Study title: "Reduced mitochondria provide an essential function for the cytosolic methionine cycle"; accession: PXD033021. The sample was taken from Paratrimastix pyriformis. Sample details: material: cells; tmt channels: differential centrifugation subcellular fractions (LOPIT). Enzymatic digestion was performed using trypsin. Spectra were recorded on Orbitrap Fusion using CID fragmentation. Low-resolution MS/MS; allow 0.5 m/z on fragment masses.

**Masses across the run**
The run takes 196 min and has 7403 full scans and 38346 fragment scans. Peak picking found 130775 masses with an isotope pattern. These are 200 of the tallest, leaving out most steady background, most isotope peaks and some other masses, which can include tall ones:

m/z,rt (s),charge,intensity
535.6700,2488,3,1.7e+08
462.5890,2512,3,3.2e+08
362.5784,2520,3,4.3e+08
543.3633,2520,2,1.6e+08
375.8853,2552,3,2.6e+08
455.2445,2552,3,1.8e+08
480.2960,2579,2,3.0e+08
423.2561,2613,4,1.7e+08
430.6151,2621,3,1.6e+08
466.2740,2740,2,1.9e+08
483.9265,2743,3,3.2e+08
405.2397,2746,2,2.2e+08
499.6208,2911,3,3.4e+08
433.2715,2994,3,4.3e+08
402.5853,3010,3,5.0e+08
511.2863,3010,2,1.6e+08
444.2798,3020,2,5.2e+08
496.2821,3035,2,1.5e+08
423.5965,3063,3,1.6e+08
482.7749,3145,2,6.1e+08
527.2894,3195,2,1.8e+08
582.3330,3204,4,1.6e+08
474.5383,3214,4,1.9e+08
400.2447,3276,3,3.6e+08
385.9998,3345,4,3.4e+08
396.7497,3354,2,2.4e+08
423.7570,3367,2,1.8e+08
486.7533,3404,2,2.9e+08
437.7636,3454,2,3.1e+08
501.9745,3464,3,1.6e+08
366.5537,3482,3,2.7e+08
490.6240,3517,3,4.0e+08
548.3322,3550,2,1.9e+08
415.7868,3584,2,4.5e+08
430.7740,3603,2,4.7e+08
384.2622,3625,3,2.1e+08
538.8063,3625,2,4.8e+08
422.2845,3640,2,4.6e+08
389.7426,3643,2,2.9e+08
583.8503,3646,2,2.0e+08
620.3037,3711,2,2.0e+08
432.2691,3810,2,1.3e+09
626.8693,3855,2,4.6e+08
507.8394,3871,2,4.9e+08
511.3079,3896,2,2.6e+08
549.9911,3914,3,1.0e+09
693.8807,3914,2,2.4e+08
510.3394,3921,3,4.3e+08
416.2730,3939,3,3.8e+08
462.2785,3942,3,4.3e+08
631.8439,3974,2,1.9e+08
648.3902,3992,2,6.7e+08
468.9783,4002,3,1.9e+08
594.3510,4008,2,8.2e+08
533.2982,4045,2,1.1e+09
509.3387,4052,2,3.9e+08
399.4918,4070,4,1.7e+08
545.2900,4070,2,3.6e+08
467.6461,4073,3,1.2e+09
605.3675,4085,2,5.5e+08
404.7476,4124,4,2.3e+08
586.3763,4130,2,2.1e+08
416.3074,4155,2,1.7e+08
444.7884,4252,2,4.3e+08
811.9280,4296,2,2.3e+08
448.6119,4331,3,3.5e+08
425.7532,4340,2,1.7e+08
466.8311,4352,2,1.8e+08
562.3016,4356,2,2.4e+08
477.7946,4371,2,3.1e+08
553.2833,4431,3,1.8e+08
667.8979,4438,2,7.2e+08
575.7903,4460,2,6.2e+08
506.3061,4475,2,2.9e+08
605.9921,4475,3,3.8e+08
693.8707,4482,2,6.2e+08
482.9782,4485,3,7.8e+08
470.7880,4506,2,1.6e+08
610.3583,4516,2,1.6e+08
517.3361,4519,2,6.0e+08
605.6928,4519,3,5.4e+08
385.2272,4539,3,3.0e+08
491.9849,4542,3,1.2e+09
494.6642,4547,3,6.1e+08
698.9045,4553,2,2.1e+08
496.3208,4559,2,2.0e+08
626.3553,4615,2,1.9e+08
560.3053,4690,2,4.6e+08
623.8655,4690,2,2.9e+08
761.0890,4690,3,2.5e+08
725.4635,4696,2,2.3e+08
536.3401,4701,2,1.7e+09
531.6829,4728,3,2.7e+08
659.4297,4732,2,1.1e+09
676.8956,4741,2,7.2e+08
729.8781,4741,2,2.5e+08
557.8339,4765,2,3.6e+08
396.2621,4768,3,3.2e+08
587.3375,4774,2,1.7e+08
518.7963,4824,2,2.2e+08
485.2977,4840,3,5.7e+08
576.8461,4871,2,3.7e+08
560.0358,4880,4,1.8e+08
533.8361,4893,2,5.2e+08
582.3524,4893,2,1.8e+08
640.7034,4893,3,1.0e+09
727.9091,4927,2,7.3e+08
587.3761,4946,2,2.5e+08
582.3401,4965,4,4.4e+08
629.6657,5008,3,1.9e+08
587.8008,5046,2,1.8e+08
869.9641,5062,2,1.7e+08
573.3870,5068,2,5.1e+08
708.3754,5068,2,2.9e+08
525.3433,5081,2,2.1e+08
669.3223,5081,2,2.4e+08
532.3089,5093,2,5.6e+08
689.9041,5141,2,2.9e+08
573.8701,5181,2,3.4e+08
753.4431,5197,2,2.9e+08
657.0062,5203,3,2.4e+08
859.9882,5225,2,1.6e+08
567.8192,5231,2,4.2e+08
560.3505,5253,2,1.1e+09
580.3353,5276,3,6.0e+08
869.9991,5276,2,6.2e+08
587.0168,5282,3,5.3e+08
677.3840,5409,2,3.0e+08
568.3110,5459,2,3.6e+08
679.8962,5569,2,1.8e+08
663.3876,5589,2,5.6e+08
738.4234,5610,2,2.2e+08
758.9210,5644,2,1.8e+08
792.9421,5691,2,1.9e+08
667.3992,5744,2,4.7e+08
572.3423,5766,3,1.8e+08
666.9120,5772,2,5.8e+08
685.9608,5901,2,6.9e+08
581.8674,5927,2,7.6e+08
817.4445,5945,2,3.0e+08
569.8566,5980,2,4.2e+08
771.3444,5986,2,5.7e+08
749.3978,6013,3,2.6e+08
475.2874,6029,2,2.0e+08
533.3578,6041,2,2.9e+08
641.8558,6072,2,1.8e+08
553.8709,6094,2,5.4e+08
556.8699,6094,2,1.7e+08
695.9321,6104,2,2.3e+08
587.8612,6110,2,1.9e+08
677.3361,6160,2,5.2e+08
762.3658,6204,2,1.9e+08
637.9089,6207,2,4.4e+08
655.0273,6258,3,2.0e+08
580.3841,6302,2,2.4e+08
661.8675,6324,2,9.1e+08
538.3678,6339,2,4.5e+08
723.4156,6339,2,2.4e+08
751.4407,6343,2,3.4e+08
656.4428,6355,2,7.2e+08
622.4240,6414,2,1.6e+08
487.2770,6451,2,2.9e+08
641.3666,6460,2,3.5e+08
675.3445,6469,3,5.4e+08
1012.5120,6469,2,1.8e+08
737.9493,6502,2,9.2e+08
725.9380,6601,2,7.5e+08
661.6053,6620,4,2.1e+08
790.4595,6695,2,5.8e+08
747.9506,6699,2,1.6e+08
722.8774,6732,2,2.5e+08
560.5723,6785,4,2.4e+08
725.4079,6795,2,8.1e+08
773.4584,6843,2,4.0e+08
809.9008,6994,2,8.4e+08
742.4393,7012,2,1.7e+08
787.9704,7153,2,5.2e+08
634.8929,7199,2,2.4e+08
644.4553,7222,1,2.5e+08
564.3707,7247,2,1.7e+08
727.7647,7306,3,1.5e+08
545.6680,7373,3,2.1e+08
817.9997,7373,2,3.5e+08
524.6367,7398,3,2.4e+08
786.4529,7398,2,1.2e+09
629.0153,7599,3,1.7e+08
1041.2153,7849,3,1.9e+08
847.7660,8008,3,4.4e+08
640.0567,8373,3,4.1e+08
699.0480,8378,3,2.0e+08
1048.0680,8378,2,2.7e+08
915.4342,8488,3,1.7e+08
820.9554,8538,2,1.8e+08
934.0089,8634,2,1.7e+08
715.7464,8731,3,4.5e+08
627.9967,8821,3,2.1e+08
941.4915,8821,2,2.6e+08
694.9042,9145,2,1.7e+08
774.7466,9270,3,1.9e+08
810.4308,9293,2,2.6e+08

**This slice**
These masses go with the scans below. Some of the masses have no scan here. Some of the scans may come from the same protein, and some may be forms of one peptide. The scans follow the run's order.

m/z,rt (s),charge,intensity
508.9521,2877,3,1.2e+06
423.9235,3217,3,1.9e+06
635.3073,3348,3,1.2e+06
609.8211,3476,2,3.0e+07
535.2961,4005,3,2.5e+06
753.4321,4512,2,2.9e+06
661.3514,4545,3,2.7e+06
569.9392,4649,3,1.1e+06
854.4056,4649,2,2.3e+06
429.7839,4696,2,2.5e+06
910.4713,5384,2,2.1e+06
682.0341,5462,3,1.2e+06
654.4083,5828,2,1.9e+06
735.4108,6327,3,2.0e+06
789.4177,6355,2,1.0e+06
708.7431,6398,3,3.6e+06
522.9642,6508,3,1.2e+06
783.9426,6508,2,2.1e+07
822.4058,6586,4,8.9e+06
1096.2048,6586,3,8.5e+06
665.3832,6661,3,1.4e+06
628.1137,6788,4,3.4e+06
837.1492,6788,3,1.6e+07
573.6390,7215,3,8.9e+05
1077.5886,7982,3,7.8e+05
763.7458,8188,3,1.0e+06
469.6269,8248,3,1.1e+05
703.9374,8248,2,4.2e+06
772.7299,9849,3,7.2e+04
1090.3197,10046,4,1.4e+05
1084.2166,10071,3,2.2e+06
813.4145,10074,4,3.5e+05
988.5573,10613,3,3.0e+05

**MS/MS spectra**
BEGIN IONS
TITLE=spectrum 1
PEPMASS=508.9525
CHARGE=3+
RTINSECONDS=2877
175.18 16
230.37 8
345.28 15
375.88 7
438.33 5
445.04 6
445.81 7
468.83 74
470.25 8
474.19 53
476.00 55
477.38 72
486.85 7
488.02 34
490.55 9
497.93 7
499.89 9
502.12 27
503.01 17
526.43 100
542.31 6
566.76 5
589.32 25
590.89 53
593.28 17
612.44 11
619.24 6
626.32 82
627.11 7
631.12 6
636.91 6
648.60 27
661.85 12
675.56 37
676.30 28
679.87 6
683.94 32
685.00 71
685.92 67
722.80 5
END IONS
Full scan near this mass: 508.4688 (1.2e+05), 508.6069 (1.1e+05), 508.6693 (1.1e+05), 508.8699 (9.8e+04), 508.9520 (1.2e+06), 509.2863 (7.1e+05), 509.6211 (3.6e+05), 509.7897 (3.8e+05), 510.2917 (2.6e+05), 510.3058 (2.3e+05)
Peak labels: y(1) at 175.18, y(3) at 345.28, y(4) at 474.19, y(5) at 589.32, y(8) 2+ at 566.76, b(2) 2+ at 375.88, b(4) 2+ at 468.83, b(5) 2+ at 526.43, b(6) 2+ at 590.89, b(7) 2+ at 626.32, b(8) 2+ at 676.30
Rank 1: [+229.1629]-YK[+229.1629]ADDEAVR (good, 95%)

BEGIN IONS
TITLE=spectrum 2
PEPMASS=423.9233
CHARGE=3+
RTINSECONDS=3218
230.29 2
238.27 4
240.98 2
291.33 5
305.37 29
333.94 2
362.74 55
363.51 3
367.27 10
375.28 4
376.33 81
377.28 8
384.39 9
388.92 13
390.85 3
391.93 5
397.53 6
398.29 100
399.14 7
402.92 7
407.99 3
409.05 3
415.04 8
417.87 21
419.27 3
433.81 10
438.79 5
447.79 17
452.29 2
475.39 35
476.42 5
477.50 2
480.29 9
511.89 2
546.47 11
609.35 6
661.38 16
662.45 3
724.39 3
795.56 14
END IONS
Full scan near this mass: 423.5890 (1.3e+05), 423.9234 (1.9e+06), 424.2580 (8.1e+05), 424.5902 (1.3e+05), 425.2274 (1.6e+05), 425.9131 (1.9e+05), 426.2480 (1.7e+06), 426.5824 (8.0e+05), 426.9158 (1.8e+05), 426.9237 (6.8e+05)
Peak labels: y(1) at 376.33, y(2) at 475.39, y(2) 2+ at 238.27, y(3) at 546.47, y(4) at 661.38, b(1) at 367.27, b(2) at 480.29, b(3) at 609.35, b(3) 2+ at 305.37, b(4) at 724.39, b(4) 2+ at 362.74, b(5) at 795.56, b(5) 2+ at 398.29, b(6) 2+ at 447.79, y(1) isotope at 377.28, y(2) isotope at 476.42, y(4) isotope at 662.45
Rank 1: [+229.1629]-HIEDAVK[+229.1629] (firm, 99%)

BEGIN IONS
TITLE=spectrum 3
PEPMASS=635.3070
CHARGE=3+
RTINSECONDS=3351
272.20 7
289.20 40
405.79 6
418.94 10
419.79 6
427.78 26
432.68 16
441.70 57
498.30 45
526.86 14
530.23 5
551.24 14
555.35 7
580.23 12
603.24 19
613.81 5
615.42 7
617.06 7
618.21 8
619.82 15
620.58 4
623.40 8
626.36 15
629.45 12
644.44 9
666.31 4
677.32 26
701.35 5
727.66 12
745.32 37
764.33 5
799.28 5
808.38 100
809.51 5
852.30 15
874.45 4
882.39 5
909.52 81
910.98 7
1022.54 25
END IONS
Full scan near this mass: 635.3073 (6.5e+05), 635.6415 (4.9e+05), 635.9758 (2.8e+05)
Peak labels: y(2) at 289.20, y(4) at 551.24, y(5) at 666.31, y(7) at 852.30, y(8) at 909.52, y(9) at 1022.54, y(10) 2+ at 580.23, b(4) at 530.23, b(5) at 644.44, b(6) at 745.32, b(7) at 882.39, b(7) 2+ at 441.70, b(8) 2+ at 498.30, b(9) 2+ at 526.86, b(10) 2+ at 555.35, b(11) 2+ at 619.82, b(12) 2+ at 677.32, b(14) 2+ at 808.38, y(2)-NH3 at 272.20, b(5)-H2O at 626.36, precursor-H2O 3+ at 629.45
Rank 1: [+229.1629]-ATAGNTHLGGEDFDNR (firm, 99%)

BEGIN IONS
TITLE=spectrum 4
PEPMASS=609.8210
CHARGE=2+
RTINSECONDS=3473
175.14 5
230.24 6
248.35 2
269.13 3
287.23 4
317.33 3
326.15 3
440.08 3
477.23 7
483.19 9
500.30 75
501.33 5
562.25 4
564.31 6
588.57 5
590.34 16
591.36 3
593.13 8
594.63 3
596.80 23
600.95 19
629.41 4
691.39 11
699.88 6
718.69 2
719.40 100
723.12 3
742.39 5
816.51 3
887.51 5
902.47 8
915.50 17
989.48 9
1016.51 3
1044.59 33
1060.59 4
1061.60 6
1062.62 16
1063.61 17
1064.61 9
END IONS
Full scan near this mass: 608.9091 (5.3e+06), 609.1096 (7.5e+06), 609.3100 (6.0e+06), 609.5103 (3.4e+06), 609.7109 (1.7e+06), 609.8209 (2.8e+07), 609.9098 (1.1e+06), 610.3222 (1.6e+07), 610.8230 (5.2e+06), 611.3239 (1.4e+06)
Peak labels: y(1) at 175.14, y(4) at 500.30, y(5) at 629.41, y(6) at 742.39, y(7) at 902.47, b(1) at 317.33, b(2) at 477.23, b(3) at 590.34, b(4) at 719.40, b(5) at 816.51, b(6) at 915.50, b(7) at 1044.59, y(2)-NH3 at 287.23, y(4)-NH3 at 483.19, a(3) at 562.25, a(4) at 691.39, a(6) at 887.51, a(7) at 1016.51, precursor-H2O 2+ at 600.95, y(4) isotope at 501.33, b(3) isotope at 591.36
Rank 1: [+229.1629]-SC[+57.0215]LEPVER (firm, 99%)

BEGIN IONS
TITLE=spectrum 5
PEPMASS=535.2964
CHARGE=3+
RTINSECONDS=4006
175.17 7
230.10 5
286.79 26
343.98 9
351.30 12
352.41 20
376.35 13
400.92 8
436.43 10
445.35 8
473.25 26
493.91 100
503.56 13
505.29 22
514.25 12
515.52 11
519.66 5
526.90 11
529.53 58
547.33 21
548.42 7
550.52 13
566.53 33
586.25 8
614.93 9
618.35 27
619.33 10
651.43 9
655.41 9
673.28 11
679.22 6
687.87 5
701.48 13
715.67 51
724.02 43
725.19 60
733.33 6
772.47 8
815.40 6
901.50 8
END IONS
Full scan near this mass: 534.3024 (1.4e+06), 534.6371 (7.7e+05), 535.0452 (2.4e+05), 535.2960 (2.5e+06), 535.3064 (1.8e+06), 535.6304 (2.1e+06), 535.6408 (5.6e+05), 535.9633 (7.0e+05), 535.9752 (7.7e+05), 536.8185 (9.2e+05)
Peak labels: y(1) at 175.17, y(4) at 547.33, y(5) 2+ at 352.41, y(9) 2+ at 566.53, b(2) at 473.25, b(3) at 586.25, b(4) at 673.28, b(5) at 772.47, b(6) at 901.50, b(9) 2+ at 651.43, b(10) 2+ at 715.67, y(6)-NH3 at 815.40, b(4)-H2O at 655.41, a(2) at 445.35, y(4) isotope at 548.42
Rank 1: [+229.1629]-NEISVERPFQR (firm, 98%)

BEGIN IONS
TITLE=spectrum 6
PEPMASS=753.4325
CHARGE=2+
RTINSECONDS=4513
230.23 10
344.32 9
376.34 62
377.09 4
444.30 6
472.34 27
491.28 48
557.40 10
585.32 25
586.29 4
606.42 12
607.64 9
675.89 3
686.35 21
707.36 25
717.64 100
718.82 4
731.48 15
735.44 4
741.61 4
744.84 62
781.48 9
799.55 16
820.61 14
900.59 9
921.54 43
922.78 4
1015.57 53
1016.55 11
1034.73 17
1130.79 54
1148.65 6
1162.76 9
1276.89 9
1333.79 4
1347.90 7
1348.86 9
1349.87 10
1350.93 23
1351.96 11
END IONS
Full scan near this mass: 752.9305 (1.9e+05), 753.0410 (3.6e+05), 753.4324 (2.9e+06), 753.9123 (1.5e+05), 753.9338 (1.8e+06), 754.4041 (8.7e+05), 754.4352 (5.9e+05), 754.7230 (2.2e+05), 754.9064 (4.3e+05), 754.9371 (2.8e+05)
Peak labels: y(1) at 376.34, y(2) at 491.28, y(3) at 606.42, y(4) at 707.36, y(5) at 820.61, y(6) at 921.54, y(7) at 1034.73, y(8) at 1162.76, b(1) at 344.32, b(2) at 472.34, b(3) at 585.32, b(4) at 686.35, b(5) at 799.55, b(6) at 900.59, b(7) at 1015.57, b(8) at 1130.79, b(5)-H2O at 781.48, a(2) at 444.30, a(3) at 557.40, precursor-H2O 2+ at 744.84, b(3) isotope at 586.29, b(7) isotope at 1016.55
Rank 1: [+229.1629]-NQITITN[+0.9840]DK[+229.1629] (firm, 99%)

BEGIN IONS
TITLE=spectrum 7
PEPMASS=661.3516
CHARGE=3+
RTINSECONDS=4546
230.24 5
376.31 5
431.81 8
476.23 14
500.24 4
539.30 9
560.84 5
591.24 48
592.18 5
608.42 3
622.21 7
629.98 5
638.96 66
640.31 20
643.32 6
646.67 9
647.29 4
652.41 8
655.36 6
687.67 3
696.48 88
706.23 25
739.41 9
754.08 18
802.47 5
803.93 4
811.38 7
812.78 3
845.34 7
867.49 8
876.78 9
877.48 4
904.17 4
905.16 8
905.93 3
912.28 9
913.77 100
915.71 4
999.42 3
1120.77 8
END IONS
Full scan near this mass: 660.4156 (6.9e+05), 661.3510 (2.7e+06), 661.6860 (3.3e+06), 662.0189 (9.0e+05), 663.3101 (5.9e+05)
Peak labels: y(1) at 376.31, y(2) at 539.30, y(3) at 640.31, y(4) at 739.41, y(5) at 867.49, y(8) at 1120.77, y(8) 2+ at 560.84, y(9) 2+ at 638.96, y(10) 2+ at 696.48, y(11) 2+ at 754.08, y(12) 2+ at 811.38, b(2) at 476.23, b(3) at 591.24, b(4) at 706.23, b(5) 2+ at 431.81, b(12) 2+ at 803.93, y(9)-H2O 2+ at 629.98, y(12)-H2O 2+ at 802.47, b(5)-NH3 at 845.34, b(7)-NH3 at 999.42, precursor-H2O 3+ at 655.36, b(3) isotope at 592.18
Rank 1: [+229.1629]-MDN[+0.9840]DRPGVQVTYK[+229.1629] (firm, 99%)

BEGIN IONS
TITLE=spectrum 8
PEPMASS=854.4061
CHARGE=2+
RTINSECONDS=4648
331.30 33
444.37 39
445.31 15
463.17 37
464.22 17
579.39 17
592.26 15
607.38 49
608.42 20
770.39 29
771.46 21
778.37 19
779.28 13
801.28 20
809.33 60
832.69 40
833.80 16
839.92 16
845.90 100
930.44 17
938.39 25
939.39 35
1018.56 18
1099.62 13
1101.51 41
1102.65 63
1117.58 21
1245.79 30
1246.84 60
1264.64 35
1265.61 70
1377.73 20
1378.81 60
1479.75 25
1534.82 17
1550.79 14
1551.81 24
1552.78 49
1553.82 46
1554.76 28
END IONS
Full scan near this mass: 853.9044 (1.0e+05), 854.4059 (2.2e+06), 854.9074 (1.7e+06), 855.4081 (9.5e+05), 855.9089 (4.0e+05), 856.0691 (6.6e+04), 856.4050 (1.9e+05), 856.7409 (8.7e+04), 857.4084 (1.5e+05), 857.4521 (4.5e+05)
Peak labels: y(3) at 463.17, y(4) at 592.26, y(6) at 778.37, y(7) at 938.39, y(8) at 1101.51, y(9) at 1264.64, y(10) at 1377.73, b(1) at 331.30, b(2) at 444.37, b(3) at 607.38, b(4) at 770.39, b(5) at 930.44, b(8) at 1245.79, b(7)-NH3 at 1099.62, a(3) at 579.39, precursor-H2O 2+ at 845.90, b(2) isotope at 445.31, b(3) isotope at 608.42
Rank 1: [+229.1629]-TLYYC[+57.0215]SVEC[+57.0215]QR (firm, 99%)

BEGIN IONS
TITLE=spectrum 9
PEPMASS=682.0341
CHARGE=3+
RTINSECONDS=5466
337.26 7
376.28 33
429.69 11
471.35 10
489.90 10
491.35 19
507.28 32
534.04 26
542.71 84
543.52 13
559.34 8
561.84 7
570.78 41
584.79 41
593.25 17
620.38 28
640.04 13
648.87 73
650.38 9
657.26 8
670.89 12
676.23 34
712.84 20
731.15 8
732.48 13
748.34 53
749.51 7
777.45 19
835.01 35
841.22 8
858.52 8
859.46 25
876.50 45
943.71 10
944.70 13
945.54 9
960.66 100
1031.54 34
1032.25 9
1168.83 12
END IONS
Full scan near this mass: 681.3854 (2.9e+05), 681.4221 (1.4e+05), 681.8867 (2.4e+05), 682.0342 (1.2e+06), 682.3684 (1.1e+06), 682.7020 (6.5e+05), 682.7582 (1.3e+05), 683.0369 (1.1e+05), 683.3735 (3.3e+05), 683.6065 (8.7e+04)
Peak labels: y(1) at 376.28, y(2) at 491.35, y(3) at 620.38, y(4) at 748.34, y(5) at 876.50, y(7) 2+ at 542.71, y(9) 2+ at 657.26, b(3) at 471.35, b(5) at 732.48, b(7) at 960.66, b(8) at 1031.54, b(9) at 1168.83, b(9) 2+ at 584.79, b(10) 2+ at 648.87, b(11) 2+ at 712.84, b(12) 2+ at 777.45, b(13) 2+ at 835.01, y(5)-H2O at 858.52, y(5)-NH3 at 859.46, y(7)-H2O 2+ at 534.04, b(10)-H2O 2+ at 640.04, b(8)-H2O 2+ or y(6) 2+ at 507.28, precursor-H2O 3+ at 676.23, y(4) isotope at 749.51
Rank 1: [+229.1629]-GALAW[+3.9949]LDAHQQEDK[+229.1629] (good, 85%)

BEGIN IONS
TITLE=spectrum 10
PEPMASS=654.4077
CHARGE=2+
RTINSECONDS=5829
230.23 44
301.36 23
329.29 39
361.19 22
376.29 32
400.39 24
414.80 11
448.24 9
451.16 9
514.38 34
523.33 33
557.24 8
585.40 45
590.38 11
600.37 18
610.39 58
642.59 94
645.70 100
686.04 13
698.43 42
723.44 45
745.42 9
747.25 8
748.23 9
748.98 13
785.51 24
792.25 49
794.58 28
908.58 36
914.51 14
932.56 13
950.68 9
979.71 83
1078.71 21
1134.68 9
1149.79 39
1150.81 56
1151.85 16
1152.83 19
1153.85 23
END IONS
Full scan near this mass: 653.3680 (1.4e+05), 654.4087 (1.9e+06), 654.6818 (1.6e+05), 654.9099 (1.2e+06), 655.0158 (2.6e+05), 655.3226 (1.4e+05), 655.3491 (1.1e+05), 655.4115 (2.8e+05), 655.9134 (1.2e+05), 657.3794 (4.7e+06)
Peak labels: y(1) at 376.29, y(2) at 523.33, y(3) at 610.39, y(4) at 723.44, y(5) at 794.58, y(6) at 908.58, y(7) at 979.71, b(1) at 329.29, b(2) at 400.39, b(3) at 514.38, b(4) at 585.40, b(5) at 698.43, b(6) at 785.51, b(7) at 932.56, b(7)-H2O at 914.51, a(1) at 301.36, precursor-H2O 2+ at 645.70
Rank 1: [+229.1629]-VANALSFK[+229.1629] (firm, 99%)

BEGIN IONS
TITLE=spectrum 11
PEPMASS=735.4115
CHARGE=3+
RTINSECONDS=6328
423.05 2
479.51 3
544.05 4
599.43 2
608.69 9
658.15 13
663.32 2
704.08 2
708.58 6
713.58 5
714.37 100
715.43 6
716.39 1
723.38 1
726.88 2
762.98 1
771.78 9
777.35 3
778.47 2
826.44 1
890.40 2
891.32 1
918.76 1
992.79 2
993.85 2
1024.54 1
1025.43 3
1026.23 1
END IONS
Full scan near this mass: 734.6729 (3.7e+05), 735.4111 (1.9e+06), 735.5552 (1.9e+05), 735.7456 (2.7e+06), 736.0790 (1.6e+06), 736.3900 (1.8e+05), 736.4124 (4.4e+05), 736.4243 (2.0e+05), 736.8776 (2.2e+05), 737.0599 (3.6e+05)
Peak labels: y(5) at 663.32, y(6) at 777.35, y(7) at 890.40, b(3) 2+ at 423.05, b(4) 2+ at 479.51, b(5) 2+ at 544.05, b(6) 2+ at 608.69, b(7) 2+ at 658.15, b(8) 2+ at 714.37, b(9) 2+ at 771.78, y(6) isotope at 778.47, y(7) isotope at 891.32
Rank 1: [+229.1629]-QK[+229.1629]ELEEVINPIM[+15.9949]MR (tentative, 50%); else [+229.1629]-QK[+229.1629]ELEEVINPIMM[+15.9949]R (tentative, 45%)

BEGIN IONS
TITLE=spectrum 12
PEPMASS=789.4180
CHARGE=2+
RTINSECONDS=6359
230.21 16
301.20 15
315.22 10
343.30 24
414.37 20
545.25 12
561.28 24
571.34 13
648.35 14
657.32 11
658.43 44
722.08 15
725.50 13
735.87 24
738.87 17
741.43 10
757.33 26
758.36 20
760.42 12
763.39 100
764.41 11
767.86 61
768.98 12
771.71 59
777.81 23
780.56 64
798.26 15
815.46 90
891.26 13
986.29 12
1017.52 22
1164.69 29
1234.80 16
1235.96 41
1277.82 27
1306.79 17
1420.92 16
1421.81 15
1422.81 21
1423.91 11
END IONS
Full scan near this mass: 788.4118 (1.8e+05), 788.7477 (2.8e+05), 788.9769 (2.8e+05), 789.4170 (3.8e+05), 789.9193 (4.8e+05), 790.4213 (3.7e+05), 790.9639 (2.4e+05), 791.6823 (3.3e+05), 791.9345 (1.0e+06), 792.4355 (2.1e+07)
Peak labels: y(6) at 815.46, y(8) at 1017.52, y(9) at 1164.69, y(10) at 1277.82, b(1) at 301.20, b(2) at 414.37, b(3) at 561.28, b(4) at 648.35, b(5) at 763.39, b(9) at 1306.79, precursor-H2O 2+ at 780.56, b(5) isotope at 764.41
Rank 1: [+229.1629]-ALFSDQWTQPR (firm, 99%)

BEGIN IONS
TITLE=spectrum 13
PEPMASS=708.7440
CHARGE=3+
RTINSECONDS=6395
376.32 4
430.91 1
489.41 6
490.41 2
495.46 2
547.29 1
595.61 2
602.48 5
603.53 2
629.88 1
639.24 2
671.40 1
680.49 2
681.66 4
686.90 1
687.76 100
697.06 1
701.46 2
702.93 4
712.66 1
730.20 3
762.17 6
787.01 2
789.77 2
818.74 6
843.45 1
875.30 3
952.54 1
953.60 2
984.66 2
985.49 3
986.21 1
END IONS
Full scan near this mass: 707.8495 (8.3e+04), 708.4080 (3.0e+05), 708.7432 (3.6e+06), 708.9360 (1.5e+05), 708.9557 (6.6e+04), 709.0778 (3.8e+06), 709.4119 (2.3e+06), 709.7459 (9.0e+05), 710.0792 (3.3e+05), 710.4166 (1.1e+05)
Peak labels: y(1) at 376.32, y(2) at 489.41, y(3) at 602.48, b(6) 2+ at 495.46, b(11) 2+ at 762.17, b(12) 2+ at 818.74, b(13) 2+ at 875.30, precursor-H2O 3+ at 702.93, y(2) isotope at 490.41, y(3) isotope at 603.53
Rank 1: [+229.1629]-TFRPEEISSM[+15.9949]VLIK[+229.1629] (firm, 99%)

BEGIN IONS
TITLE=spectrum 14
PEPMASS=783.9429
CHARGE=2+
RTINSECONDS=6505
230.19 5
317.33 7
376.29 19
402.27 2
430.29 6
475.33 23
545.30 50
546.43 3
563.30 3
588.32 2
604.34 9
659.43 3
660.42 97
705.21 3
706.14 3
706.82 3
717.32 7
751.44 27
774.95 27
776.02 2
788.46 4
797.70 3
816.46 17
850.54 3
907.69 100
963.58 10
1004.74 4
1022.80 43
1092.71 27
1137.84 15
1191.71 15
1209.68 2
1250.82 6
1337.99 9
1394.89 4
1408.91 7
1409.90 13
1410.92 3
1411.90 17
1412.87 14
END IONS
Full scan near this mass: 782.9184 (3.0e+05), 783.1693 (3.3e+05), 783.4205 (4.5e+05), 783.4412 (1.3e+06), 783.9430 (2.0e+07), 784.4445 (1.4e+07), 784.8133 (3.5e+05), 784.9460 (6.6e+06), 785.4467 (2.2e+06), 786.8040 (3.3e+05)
Peak labels: y(1) at 376.29, y(2) at 475.33, y(3) at 604.34, y(4) at 751.44, y(5) at 850.54, y(6) at 907.69, y(7) at 1022.80, y(8) at 1137.84, y(9) at 1250.82, b(1) at 317.33, b(2) at 430.29, b(3) at 545.30, b(4) at 660.42, b(5) at 717.32, b(6) at 816.46, b(7) at 963.58, b(8) at 1092.71, b(9) at 1191.71, y(7)-H2O at 1004.74, a(2) at 402.27, a(6) at 788.46, precursor-H2O 2+ at 774.95, b(3) isotope at 546.43
Rank 1: [+229.1629]-SIDDGVFEVK[+229.1629] (firm, 99%)

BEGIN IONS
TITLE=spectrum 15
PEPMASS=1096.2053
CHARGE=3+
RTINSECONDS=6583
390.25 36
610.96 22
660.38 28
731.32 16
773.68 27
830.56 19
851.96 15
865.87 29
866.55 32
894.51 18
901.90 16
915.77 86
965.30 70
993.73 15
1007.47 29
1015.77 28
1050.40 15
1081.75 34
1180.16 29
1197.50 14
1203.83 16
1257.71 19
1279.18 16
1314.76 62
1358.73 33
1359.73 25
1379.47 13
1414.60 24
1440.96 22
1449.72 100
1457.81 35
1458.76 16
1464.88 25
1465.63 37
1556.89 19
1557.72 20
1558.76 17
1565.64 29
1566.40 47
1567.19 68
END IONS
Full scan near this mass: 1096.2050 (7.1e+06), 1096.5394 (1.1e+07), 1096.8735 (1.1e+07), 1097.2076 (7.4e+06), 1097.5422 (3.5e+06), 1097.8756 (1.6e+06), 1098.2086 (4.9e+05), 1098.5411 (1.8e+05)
Peak labels: y(3) at 390.25, y(10) at 1257.71, y(11) at 1358.73, y(12) at 1457.81, y(21) 2+ at 1197.50, y(25) 2+ at 1414.60, y(26) 2+ at 1464.88, b(4) at 660.38, b(5) at 731.32, b(6) at 894.51, b(7) at 1007.47, b(9) 2+ at 610.96, b(12) 2+ at 773.68, b(13) 2+ at 830.56, b(14) 2+ at 865.87, b(15) 2+ at 915.77, b(16) 2+ at 965.30, b(17) 2+ at 1015.77, b(26) 2+ or y(13) at 1556.89, y(11) isotope at 1359.73, y(12) isotope at 1458.76
Rank 1: [+229.1629]-ETAEAYLGRPVENAVVTC[+57.0215]PAYFNDSQR (firm, 99%)

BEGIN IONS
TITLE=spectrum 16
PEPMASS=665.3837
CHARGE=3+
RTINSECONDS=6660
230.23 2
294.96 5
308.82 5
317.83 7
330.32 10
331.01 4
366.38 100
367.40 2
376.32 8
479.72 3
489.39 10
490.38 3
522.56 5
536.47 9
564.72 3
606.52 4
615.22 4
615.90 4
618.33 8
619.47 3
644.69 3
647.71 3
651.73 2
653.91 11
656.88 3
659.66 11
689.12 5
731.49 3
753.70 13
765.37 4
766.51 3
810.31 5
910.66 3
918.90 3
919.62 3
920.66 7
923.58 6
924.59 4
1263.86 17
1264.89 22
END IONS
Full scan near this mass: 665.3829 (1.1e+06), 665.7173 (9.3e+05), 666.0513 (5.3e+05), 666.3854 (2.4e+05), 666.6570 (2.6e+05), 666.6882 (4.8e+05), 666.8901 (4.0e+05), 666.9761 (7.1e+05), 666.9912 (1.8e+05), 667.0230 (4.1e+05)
Peak labels: y(1) at 376.32, y(2) at 489.39, y(3) at 618.33, y(4) at 765.37, y(6) at 923.58, y(9) at 1263.86, b(1) at 331.01, b(3) 2+ at 308.82, b(4) at 731.49, b(4) 2+ at 366.38, b(6) 2+ at 479.72, b(7) 2+ at 536.47, b(8) 2+ at 564.72, b(10) 2+ at 689.12, b(11) 2+ at 753.70, precursor-H2O 3+ at 659.66, y(2) isotope at 490.38, y(3) isotope at 619.47, y(4) isotope at 766.51, y(6) isotope at 924.59
Rank 1: [+229.1629]-TREN[+0.9840]NLLGTFELK[+229.1629] (good, 95%)

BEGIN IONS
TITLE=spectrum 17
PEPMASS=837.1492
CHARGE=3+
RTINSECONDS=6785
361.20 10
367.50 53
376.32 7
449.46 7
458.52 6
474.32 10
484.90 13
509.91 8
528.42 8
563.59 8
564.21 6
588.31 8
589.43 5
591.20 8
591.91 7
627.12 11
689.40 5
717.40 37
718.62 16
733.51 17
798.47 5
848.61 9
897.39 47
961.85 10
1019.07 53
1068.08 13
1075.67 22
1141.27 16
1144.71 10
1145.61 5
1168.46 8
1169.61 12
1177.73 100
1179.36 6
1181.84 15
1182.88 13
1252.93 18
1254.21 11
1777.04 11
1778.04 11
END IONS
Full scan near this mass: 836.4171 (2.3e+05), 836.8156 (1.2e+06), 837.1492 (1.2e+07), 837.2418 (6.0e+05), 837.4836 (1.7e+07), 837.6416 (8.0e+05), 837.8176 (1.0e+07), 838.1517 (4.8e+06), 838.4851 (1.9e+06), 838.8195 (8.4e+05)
Peak labels: y(1) at 376.32, y(2) at 733.51, y(2) 2+ at 367.50, y(5) 2+ at 509.91, y(6) at 1181.84, y(7) at 1252.93, y(7) 2+ at 627.12, y(11) 2+ at 798.47, y(13) 2+ at 897.39, b(1) at 361.20, b(2) at 474.32, b(3) at 588.31, b(6) 2+ at 458.52, b(9) at 1144.71, b(15) at 1777.04, b(16) 2+ at 1068.08, b(8)-H2O 2+ at 528.42, a(4) at 689.40, b(4) or y(16) 3+ at 717.40, y(3) or y(12) 2+ at 848.61, y(4) or y(14) 2+ at 961.85, y(15) 2+ or y(5) at 1019.07, b(9) isotope at 1145.61, y(6) isotope at 1182.88, b(15) isotope at 1778.04
Rank 1: [+229.1629]-MINEPTASAIAYGLDK[+229.1629]K[+229.1629] (firm, 99%)

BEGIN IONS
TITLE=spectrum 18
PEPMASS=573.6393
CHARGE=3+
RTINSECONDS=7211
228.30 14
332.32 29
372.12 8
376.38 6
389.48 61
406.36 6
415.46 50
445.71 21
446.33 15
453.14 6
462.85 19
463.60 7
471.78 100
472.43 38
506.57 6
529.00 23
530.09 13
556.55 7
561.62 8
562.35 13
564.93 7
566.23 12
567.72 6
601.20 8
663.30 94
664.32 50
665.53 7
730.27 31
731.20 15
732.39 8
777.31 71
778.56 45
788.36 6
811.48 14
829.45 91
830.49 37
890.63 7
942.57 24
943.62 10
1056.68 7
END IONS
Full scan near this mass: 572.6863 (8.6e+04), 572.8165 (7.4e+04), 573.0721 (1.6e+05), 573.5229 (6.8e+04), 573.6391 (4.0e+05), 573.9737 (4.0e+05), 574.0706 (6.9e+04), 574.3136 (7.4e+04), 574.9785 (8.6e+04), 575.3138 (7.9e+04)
Peak labels: y(3) at 453.14, y(4) at 566.23, y(5) at 663.30, y(5) 2+ at 332.32, y(6) at 777.31, y(6) 2+ at 389.48, y(7) 2+ at 445.71, b(3) at 601.20, b(4) at 730.27, b(5) at 829.45, b(6) at 942.57, b(6) 2+ at 471.78, b(7) at 1056.68, b(7) 2+ at 529.00, b(5)-H2O at 811.48, b(6)-H2O 2+ at 462.85, precursor-H2O 3+ at 567.72, y(5) isotope at 664.32, b(4) isotope at 731.20, b(5) isotope at 830.49, b(6) isotope at 943.62
Rank 1: [+229.1629]-ELEEVINPIM[+15.9949]MR (tentative, 55%); else [+229.1629]-ELEEVINPIMM[+15.9949]R (tentative, 45%)

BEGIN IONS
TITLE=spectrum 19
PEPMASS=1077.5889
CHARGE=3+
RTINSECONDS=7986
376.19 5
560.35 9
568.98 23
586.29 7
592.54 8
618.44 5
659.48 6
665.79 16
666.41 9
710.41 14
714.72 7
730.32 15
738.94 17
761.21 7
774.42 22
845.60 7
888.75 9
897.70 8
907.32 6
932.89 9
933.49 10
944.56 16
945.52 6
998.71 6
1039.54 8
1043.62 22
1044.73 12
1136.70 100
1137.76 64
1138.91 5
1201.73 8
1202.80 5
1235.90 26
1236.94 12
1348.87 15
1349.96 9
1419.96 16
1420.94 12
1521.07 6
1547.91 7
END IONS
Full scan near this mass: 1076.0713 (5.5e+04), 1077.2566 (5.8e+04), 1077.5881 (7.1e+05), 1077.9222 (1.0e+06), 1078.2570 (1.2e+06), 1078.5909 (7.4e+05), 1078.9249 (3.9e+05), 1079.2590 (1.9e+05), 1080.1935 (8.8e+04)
Peak labels: y(1) at 376.19, y(3) at 560.35, y(4) at 659.48, y(6) at 845.60, y(8) at 1039.54, y(9) at 1136.70, y(9) 2+ at 568.98, y(10) at 1235.90, y(10) 2+ at 618.44, y(12) at 1419.96, y(13) at 1521.07, y(13) 2+ at 761.21, b(4) at 586.29, b(7) at 944.56, b(8) at 1043.62, b(10) at 1201.73, b(13) 2+ at 738.94, b(14) at 1547.91, b(14) 2+ at 774.42, b(18) 2+ at 998.71, y(12) 2+ or b(12) 2+ at 710.41, y(20) 3+ or y(5) at 730.32, b(17)-H2O 2+ or y(17)-H2O 2+ at 932.89, y(11) or b(11) at 1348.87, b(7) isotope at 945.52, b(8) isotope at 1044.73, y(9) isotope at 1137.76, b(10) isotope at 1202.80, y(10) isotope at 1236.94, y(12) isotope at 1420.94
Rank 1: [+229.1629]-DIGAQTEVGTFAGAYTAIVPGHDAVALK[+229.1629] (firm, 99%)

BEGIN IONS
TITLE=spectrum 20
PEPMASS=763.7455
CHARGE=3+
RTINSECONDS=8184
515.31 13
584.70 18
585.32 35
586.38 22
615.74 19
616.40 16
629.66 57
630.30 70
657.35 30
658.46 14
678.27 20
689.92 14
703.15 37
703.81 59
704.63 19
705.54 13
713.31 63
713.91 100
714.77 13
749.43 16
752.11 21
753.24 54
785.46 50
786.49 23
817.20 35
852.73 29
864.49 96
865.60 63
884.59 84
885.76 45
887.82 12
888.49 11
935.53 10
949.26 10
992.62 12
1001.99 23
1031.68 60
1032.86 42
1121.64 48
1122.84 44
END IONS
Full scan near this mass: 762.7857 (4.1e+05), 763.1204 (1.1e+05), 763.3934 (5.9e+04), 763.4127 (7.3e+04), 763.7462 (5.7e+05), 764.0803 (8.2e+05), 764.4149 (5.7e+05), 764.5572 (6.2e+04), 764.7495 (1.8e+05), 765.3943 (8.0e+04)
Peak labels: y(4) at 515.31, y(5) at 586.38, y(6) at 657.35, y(7) at 785.46, y(8) at 884.59, y(9) at 1031.68, y(10) 2+ at 585.32, y(13) 2+ at 713.31, y(18) 2+ at 949.26, b(5) at 749.43, b(6) at 864.49, b(7) at 935.53, b(9) at 1121.64, b(10) 2+ at 630.30, b(11) 2+ at 703.81, b(12) 2+ at 753.24, b(13) 2+ at 817.20, b(14) 2+ at 852.73, b(15) 2+ at 887.82, b(17) 2+ at 1001.99, y(12) 2+ or b(4) at 678.27, b(8) or b(17)-H2O 2+ at 992.62, y(6) isotope at 658.46, y(7) isotope at 786.49, b(6) isotope at 865.60, y(8) isotope at 885.76, y(9) isotope at 1032.86
Rank 1: [+229.1629]-YATLADAGEHFVQAANLLR (firm, 99%)

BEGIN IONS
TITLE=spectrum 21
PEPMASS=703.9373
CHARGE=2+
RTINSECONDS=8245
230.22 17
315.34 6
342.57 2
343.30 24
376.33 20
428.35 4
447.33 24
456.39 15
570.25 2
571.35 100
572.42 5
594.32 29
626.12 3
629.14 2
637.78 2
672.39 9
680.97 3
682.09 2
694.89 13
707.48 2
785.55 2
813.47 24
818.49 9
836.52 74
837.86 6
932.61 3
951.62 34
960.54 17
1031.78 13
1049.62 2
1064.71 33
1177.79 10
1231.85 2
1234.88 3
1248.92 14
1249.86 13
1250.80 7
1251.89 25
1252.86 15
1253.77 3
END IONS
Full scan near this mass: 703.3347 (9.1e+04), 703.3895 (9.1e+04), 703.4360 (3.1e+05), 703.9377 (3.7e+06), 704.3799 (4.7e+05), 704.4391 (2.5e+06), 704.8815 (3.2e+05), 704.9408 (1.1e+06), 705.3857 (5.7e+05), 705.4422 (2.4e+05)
Peak labels: y(1) at 376.33, y(2) at 447.33, y(3) at 594.32, y(4) at 707.48, y(5) at 836.52, y(6) at 951.62, y(7) at 1064.71, b(1) at 343.30, b(2) at 456.39, b(3) at 571.35, b(5) at 813.47, b(6) at 960.54, b(7) at 1031.78, y(5)-H2O at 818.49, a(1) at 315.34, a(2) at 428.35, a(4) at 672.39, a(5) at 785.55, a(6) at 932.61, precursor-H2O 2+ at 694.89, b(3) isotope at 572.42
Rank 1: [+229.1629]-LIDELFAK[+229.1629] (firm, 99%)

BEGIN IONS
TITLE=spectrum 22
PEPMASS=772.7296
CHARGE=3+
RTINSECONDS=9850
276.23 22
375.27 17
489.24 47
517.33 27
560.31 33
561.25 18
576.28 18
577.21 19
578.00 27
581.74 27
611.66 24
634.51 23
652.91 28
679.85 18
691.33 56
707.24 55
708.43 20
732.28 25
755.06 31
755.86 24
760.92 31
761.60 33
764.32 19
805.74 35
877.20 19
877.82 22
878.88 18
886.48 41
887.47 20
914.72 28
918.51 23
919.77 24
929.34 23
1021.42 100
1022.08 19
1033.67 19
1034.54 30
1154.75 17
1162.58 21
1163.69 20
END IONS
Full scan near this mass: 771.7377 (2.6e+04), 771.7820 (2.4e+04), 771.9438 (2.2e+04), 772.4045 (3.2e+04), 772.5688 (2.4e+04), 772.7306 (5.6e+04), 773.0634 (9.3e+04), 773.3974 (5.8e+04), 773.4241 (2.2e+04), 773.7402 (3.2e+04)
Peak labels: y(2) at 276.23, y(3) at 375.27, y(4) at 489.24, y(5) at 560.31, y(6) at 707.24, y(10) 2+ at 578.00, b(6) at 886.48, b(7) at 1033.67, b(7) 2+ at 517.33, b(8) at 1162.58, b(8) 2+ at 581.74, b(11) 2+ at 732.28, b(12) 2+ at 805.74, b(14) 2+ at 914.72, b(16) 2+ at 1021.42, y(6) isotope at 708.43, b(6) isotope at 887.47, b(8) isotope at 1163.69
Rank 1: [+229.1629]-VEIDSLFEGQDFFANVTR (good, 90%)

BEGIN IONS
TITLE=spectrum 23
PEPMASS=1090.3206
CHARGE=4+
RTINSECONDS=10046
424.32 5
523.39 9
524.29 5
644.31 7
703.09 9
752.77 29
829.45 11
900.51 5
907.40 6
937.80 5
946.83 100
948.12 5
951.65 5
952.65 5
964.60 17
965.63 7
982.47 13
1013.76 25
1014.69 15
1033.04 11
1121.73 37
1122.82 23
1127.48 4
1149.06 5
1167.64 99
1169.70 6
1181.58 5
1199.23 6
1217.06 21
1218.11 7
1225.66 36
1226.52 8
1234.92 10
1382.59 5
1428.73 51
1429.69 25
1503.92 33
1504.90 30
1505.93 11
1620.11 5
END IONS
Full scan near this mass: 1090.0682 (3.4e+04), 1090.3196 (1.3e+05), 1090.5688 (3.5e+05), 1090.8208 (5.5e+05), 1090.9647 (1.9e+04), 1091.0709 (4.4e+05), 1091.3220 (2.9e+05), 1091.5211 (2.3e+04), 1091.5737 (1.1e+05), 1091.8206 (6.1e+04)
Peak labels: none
Rank 1: unassigned

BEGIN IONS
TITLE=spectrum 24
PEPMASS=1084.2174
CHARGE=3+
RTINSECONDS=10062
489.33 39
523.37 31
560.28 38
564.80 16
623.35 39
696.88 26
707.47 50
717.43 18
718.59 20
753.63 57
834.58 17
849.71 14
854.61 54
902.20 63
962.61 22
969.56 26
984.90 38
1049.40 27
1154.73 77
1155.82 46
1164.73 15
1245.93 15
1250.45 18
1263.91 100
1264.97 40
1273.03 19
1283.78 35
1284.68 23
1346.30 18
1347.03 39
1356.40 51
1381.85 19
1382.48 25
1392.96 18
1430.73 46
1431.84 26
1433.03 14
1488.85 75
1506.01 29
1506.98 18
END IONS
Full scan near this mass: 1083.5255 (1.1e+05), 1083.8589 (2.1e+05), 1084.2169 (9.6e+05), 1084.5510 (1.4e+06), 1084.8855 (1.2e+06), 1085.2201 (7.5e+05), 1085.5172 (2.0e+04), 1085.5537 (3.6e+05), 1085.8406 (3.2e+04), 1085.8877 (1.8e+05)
Compared with scan 22, the neutral mass is about 934.46 Da heavier. Shared peaks include scan 22's y(4), y(5) and y(6). Moved by the same mass, divided by the ion's charge: scan 22's b(7) 2+ to 984.90 (b(16) 2+ here), b(8) 2+ to 1049.40 (b(17) 2+ here), b(12) 2+ to 1273.03 (b(21) 2+ here), b(14) 2+ to 1381.85 (b(23) 2+ here).
Peak labels: y(4) at 489.33, y(5) at 560.28, y(6) at 707.47, y(7) at 854.61, y(8) at 969.56, y(10) at 1154.73, y(11) at 1283.78, y(12) at 1430.73, b(6) at 834.58, b(7) at 962.61, b(9) at 1164.73, b(11) at 1392.96, b(12) at 1506.01, b(16) 2+ at 984.90, b(17) 2+ at 1049.40, b(21) 2+ at 1273.03, b(22) 2+ at 1346.30, b(23) 2+ at 1381.85, b(10)-H2O at 1245.93, b(15)-H2O 2+ at 902.20, b(10) or b(21)-H2O 2+ at 1263.91, y(10) isotope at 1155.82, y(11) isotope at 1284.68, y(12) isotope at 1431.84, b(12) isotope at 1506.98
Rank 1: [+229.1629]-TLSTTTQTTVEIDSLFEGQDFFANVTR (firm, 99%)

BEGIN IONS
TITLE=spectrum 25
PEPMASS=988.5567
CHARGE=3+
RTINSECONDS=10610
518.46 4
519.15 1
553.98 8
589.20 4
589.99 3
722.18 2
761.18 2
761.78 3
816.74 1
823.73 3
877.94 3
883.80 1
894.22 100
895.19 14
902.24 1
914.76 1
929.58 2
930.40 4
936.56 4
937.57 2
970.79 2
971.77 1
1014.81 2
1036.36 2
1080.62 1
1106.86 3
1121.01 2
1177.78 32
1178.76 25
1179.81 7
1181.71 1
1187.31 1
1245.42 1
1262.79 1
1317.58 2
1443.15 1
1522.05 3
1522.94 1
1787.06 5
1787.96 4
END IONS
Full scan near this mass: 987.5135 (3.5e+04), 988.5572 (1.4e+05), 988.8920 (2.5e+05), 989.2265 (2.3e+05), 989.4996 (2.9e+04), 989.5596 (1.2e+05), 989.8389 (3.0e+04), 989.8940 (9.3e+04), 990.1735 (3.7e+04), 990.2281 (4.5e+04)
Peak labels: y(15) at 1787.06, y(15) 2+ at 894.22, y(18) 2+ at 1014.81, b(5) at 823.73, b(6) at 936.56, b(7) 2+ at 518.46, b(8) 2+ at 553.98, b(9) at 1177.78, b(12) 2+ at 722.18, b(17)-H2O 2+ at 970.79, b(6) isotope at 937.57, b(9) isotope at 1178.76, y(15) isotope at 1787.96
Rank 1: [+229.1629]-FFDLALVAAPPAPSPSFTSESLLK[+229.1629] (tentative, 60%)

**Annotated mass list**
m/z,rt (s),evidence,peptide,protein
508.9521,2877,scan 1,[+229.1629]-YK[+229.1629]ADDEAVR,Heat shock cognate 70 kDa protein (A0ABQ8ULX2)
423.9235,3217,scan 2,[+229.1629]-HIEDAVK[+229.1629],Heat shock cognate 70 kDa protein (A0ABQ8ULX2)
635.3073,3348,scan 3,[+229.1629]-ATAGNTHLGGEDFDNR,Heat shock cognate 70 kDa protein (A0ABQ8ULX2)
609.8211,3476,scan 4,[+229.1629]-SC[+57.0215]LEPVER,Heat shock cognate 70 kDa protein (A0ABQ8ULX2)
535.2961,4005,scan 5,[+229.1629]-NEISVERPFQR,MYND-type domain-containing protein (A0ABQ8UKJ1)
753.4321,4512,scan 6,[+229.1629]-NQITITN[+0.9840]DK[+229.1629],Heat shock cognate 70 kDa protein (A0ABQ8ULX2)
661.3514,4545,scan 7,[+229.1629]-MDN[+0.9840]DRPGVQVTYK[+229.1629],Heat shock cognate 70 kDa protein (A0ABQ8ULX2)
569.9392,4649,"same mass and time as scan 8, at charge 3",[+229.1629]-TLYYC[+57.0215]SVEC[+57.0215]QR,MYND-type domain-containing protein (A0ABQ8UKJ1)
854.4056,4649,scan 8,[+229.1629]-TLYYC[+57.0215]SVEC[+57.0215]QR,MYND-type domain-containing protein (A0ABQ8UKJ1)
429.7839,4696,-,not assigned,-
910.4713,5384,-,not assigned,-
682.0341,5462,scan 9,[+229.1629]-GALAW[+3.9949]LDAHQQEDK[+229.1629],Heat shock cognate 70 kDa protein (A0ABQ8ULX2)
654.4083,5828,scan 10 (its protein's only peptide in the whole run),[+229.1629]-VANALSFK[+229.1629],Maltase (A0ABQ8UQU4) (rests on one peptide)
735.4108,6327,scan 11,[+229.1629]-QK[+229.1629]ELEEVINPIM[+15.9949]MR (site uncertain),Heat shock cognate 70 kDa protein (A0ABQ8ULX2)
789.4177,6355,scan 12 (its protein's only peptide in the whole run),[+229.1629]-ALFSDQWTQPR,AGC protein kinase (A0ABQ8U8F0) (rests on one peptide)
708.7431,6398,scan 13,[+229.1629]-TFRPEEISSM[+15.9949]VLIK[+229.1629],Heat shock cognate 70 kDa protein (A0ABQ8ULX2)
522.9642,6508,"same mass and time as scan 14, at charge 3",[+229.1629]-SIDDGVFEVK[+229.1629],Heat shock cognate 70 kDa protein (A0ABQ8ULX2)
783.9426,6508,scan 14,[+229.1629]-SIDDGVFEVK[+229.1629],Heat shock cognate 70 kDa protein (A0ABQ8ULX2)
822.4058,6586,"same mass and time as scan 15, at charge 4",[+229.1629]-ETAEAYLGRPVENAVVTC[+57.0215]PAYFNDSQR,Heat shock cognate 70 kDa protein (A0ABQ8ULX2)
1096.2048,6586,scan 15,[+229.1629]-ETAEAYLGRPVENAVVTC[+57.0215]PAYFNDSQR,Heat shock cognate 70 kDa protein (A0ABQ8ULX2)
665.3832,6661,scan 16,[+229.1629]-TREN[+0.9840]NLLGTFELK[+229.1629],Heat shock cognate 70 kDa protein (A0ABQ8ULX2)
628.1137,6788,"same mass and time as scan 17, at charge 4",[+229.1629]-MINEPTASAIAYGLDK[+229.1629]K[+229.1629],Heat shock cognate 70 kDa protein (A0ABQ8ULX2)
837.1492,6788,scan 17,[+229.1629]-MINEPTASAIAYGLDK[+229.1629]K[+229.1629],Heat shock cognate 70 kDa protein (A0ABQ8ULX2)
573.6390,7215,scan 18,[+229.1629]-ELEEVINPIM[+15.9949]MR (site uncertain),Heat shock cognate 70 kDa protein (A0ABQ8ULX2)
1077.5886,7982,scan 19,[+229.1629]-DIGAQTEVGTFAGAYTAIVPGHDAVALK[+229.1629],Alpha-galactosidase (A0ABQ8UV99)
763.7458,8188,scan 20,[+229.1629]-YATLADAGEHFVQAANLLR,MYND-type domain-containing protein (A0ABQ8UKJ1)
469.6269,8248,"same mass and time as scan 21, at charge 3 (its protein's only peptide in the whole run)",[+229.1629]-LIDELFAK[+229.1629],Trafficking protein particle complex subunit (A0ABQ8UDG2) (rests on one peptide)
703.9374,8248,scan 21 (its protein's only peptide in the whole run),[+229.1629]-LIDELFAK[+229.1629],Trafficking protein particle complex subunit (A0ABQ8UDG2) (rests on one peptide)
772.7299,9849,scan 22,[+229.1629]-VEIDSLFEGQDFFANVTR,Heat shock cognate 70 kDa protein (A0ABQ8ULX2)
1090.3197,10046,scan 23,not assigned,-
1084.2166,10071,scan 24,[+229.1629]-TLSTTTQTTVEIDSLFEGQDFFANVTR,Heat shock cognate 70 kDa protein (A0ABQ8ULX2)
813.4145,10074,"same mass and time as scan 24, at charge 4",[+229.1629]-TLSTTTQTTVEIDSLFEGQDFFANVTR,Heat shock cognate 70 kDa protein (A0ABQ8ULX2)
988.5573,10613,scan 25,[+229.1629]-FFDLALVAAPPAPSPSFTSESLLK[+229.1629] (uncertain),"MYND-type domain-containing protein (A0ABQ8UKJ1), if the peptide is right"

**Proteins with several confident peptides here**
- Scans 1, 2, 3, 4, 6, 7, 9, 11, 13, 14, 15, 16, 17, 18, 22 and 24: 16 peptides of Heat shock cognate 70 kDa protein (PAPYR_3570, A0ABQ8ULX2). These scans cover residues 100-112, 117-130, 133-159, 176-192, 215-240, 277-303, 316-323, 454-466, 503-511, 529-537, 573-593 and 600-613 of its 674 residues.
- Scans 5, 8 and 20: 3 peptides of MYND-type domain-containing protein (PAPYR_4119, A0ABQ8UKJ1). These scans cover residues 89-107, 289-299 and 321-331 of its 406 residues. Scan 25 may belong here too.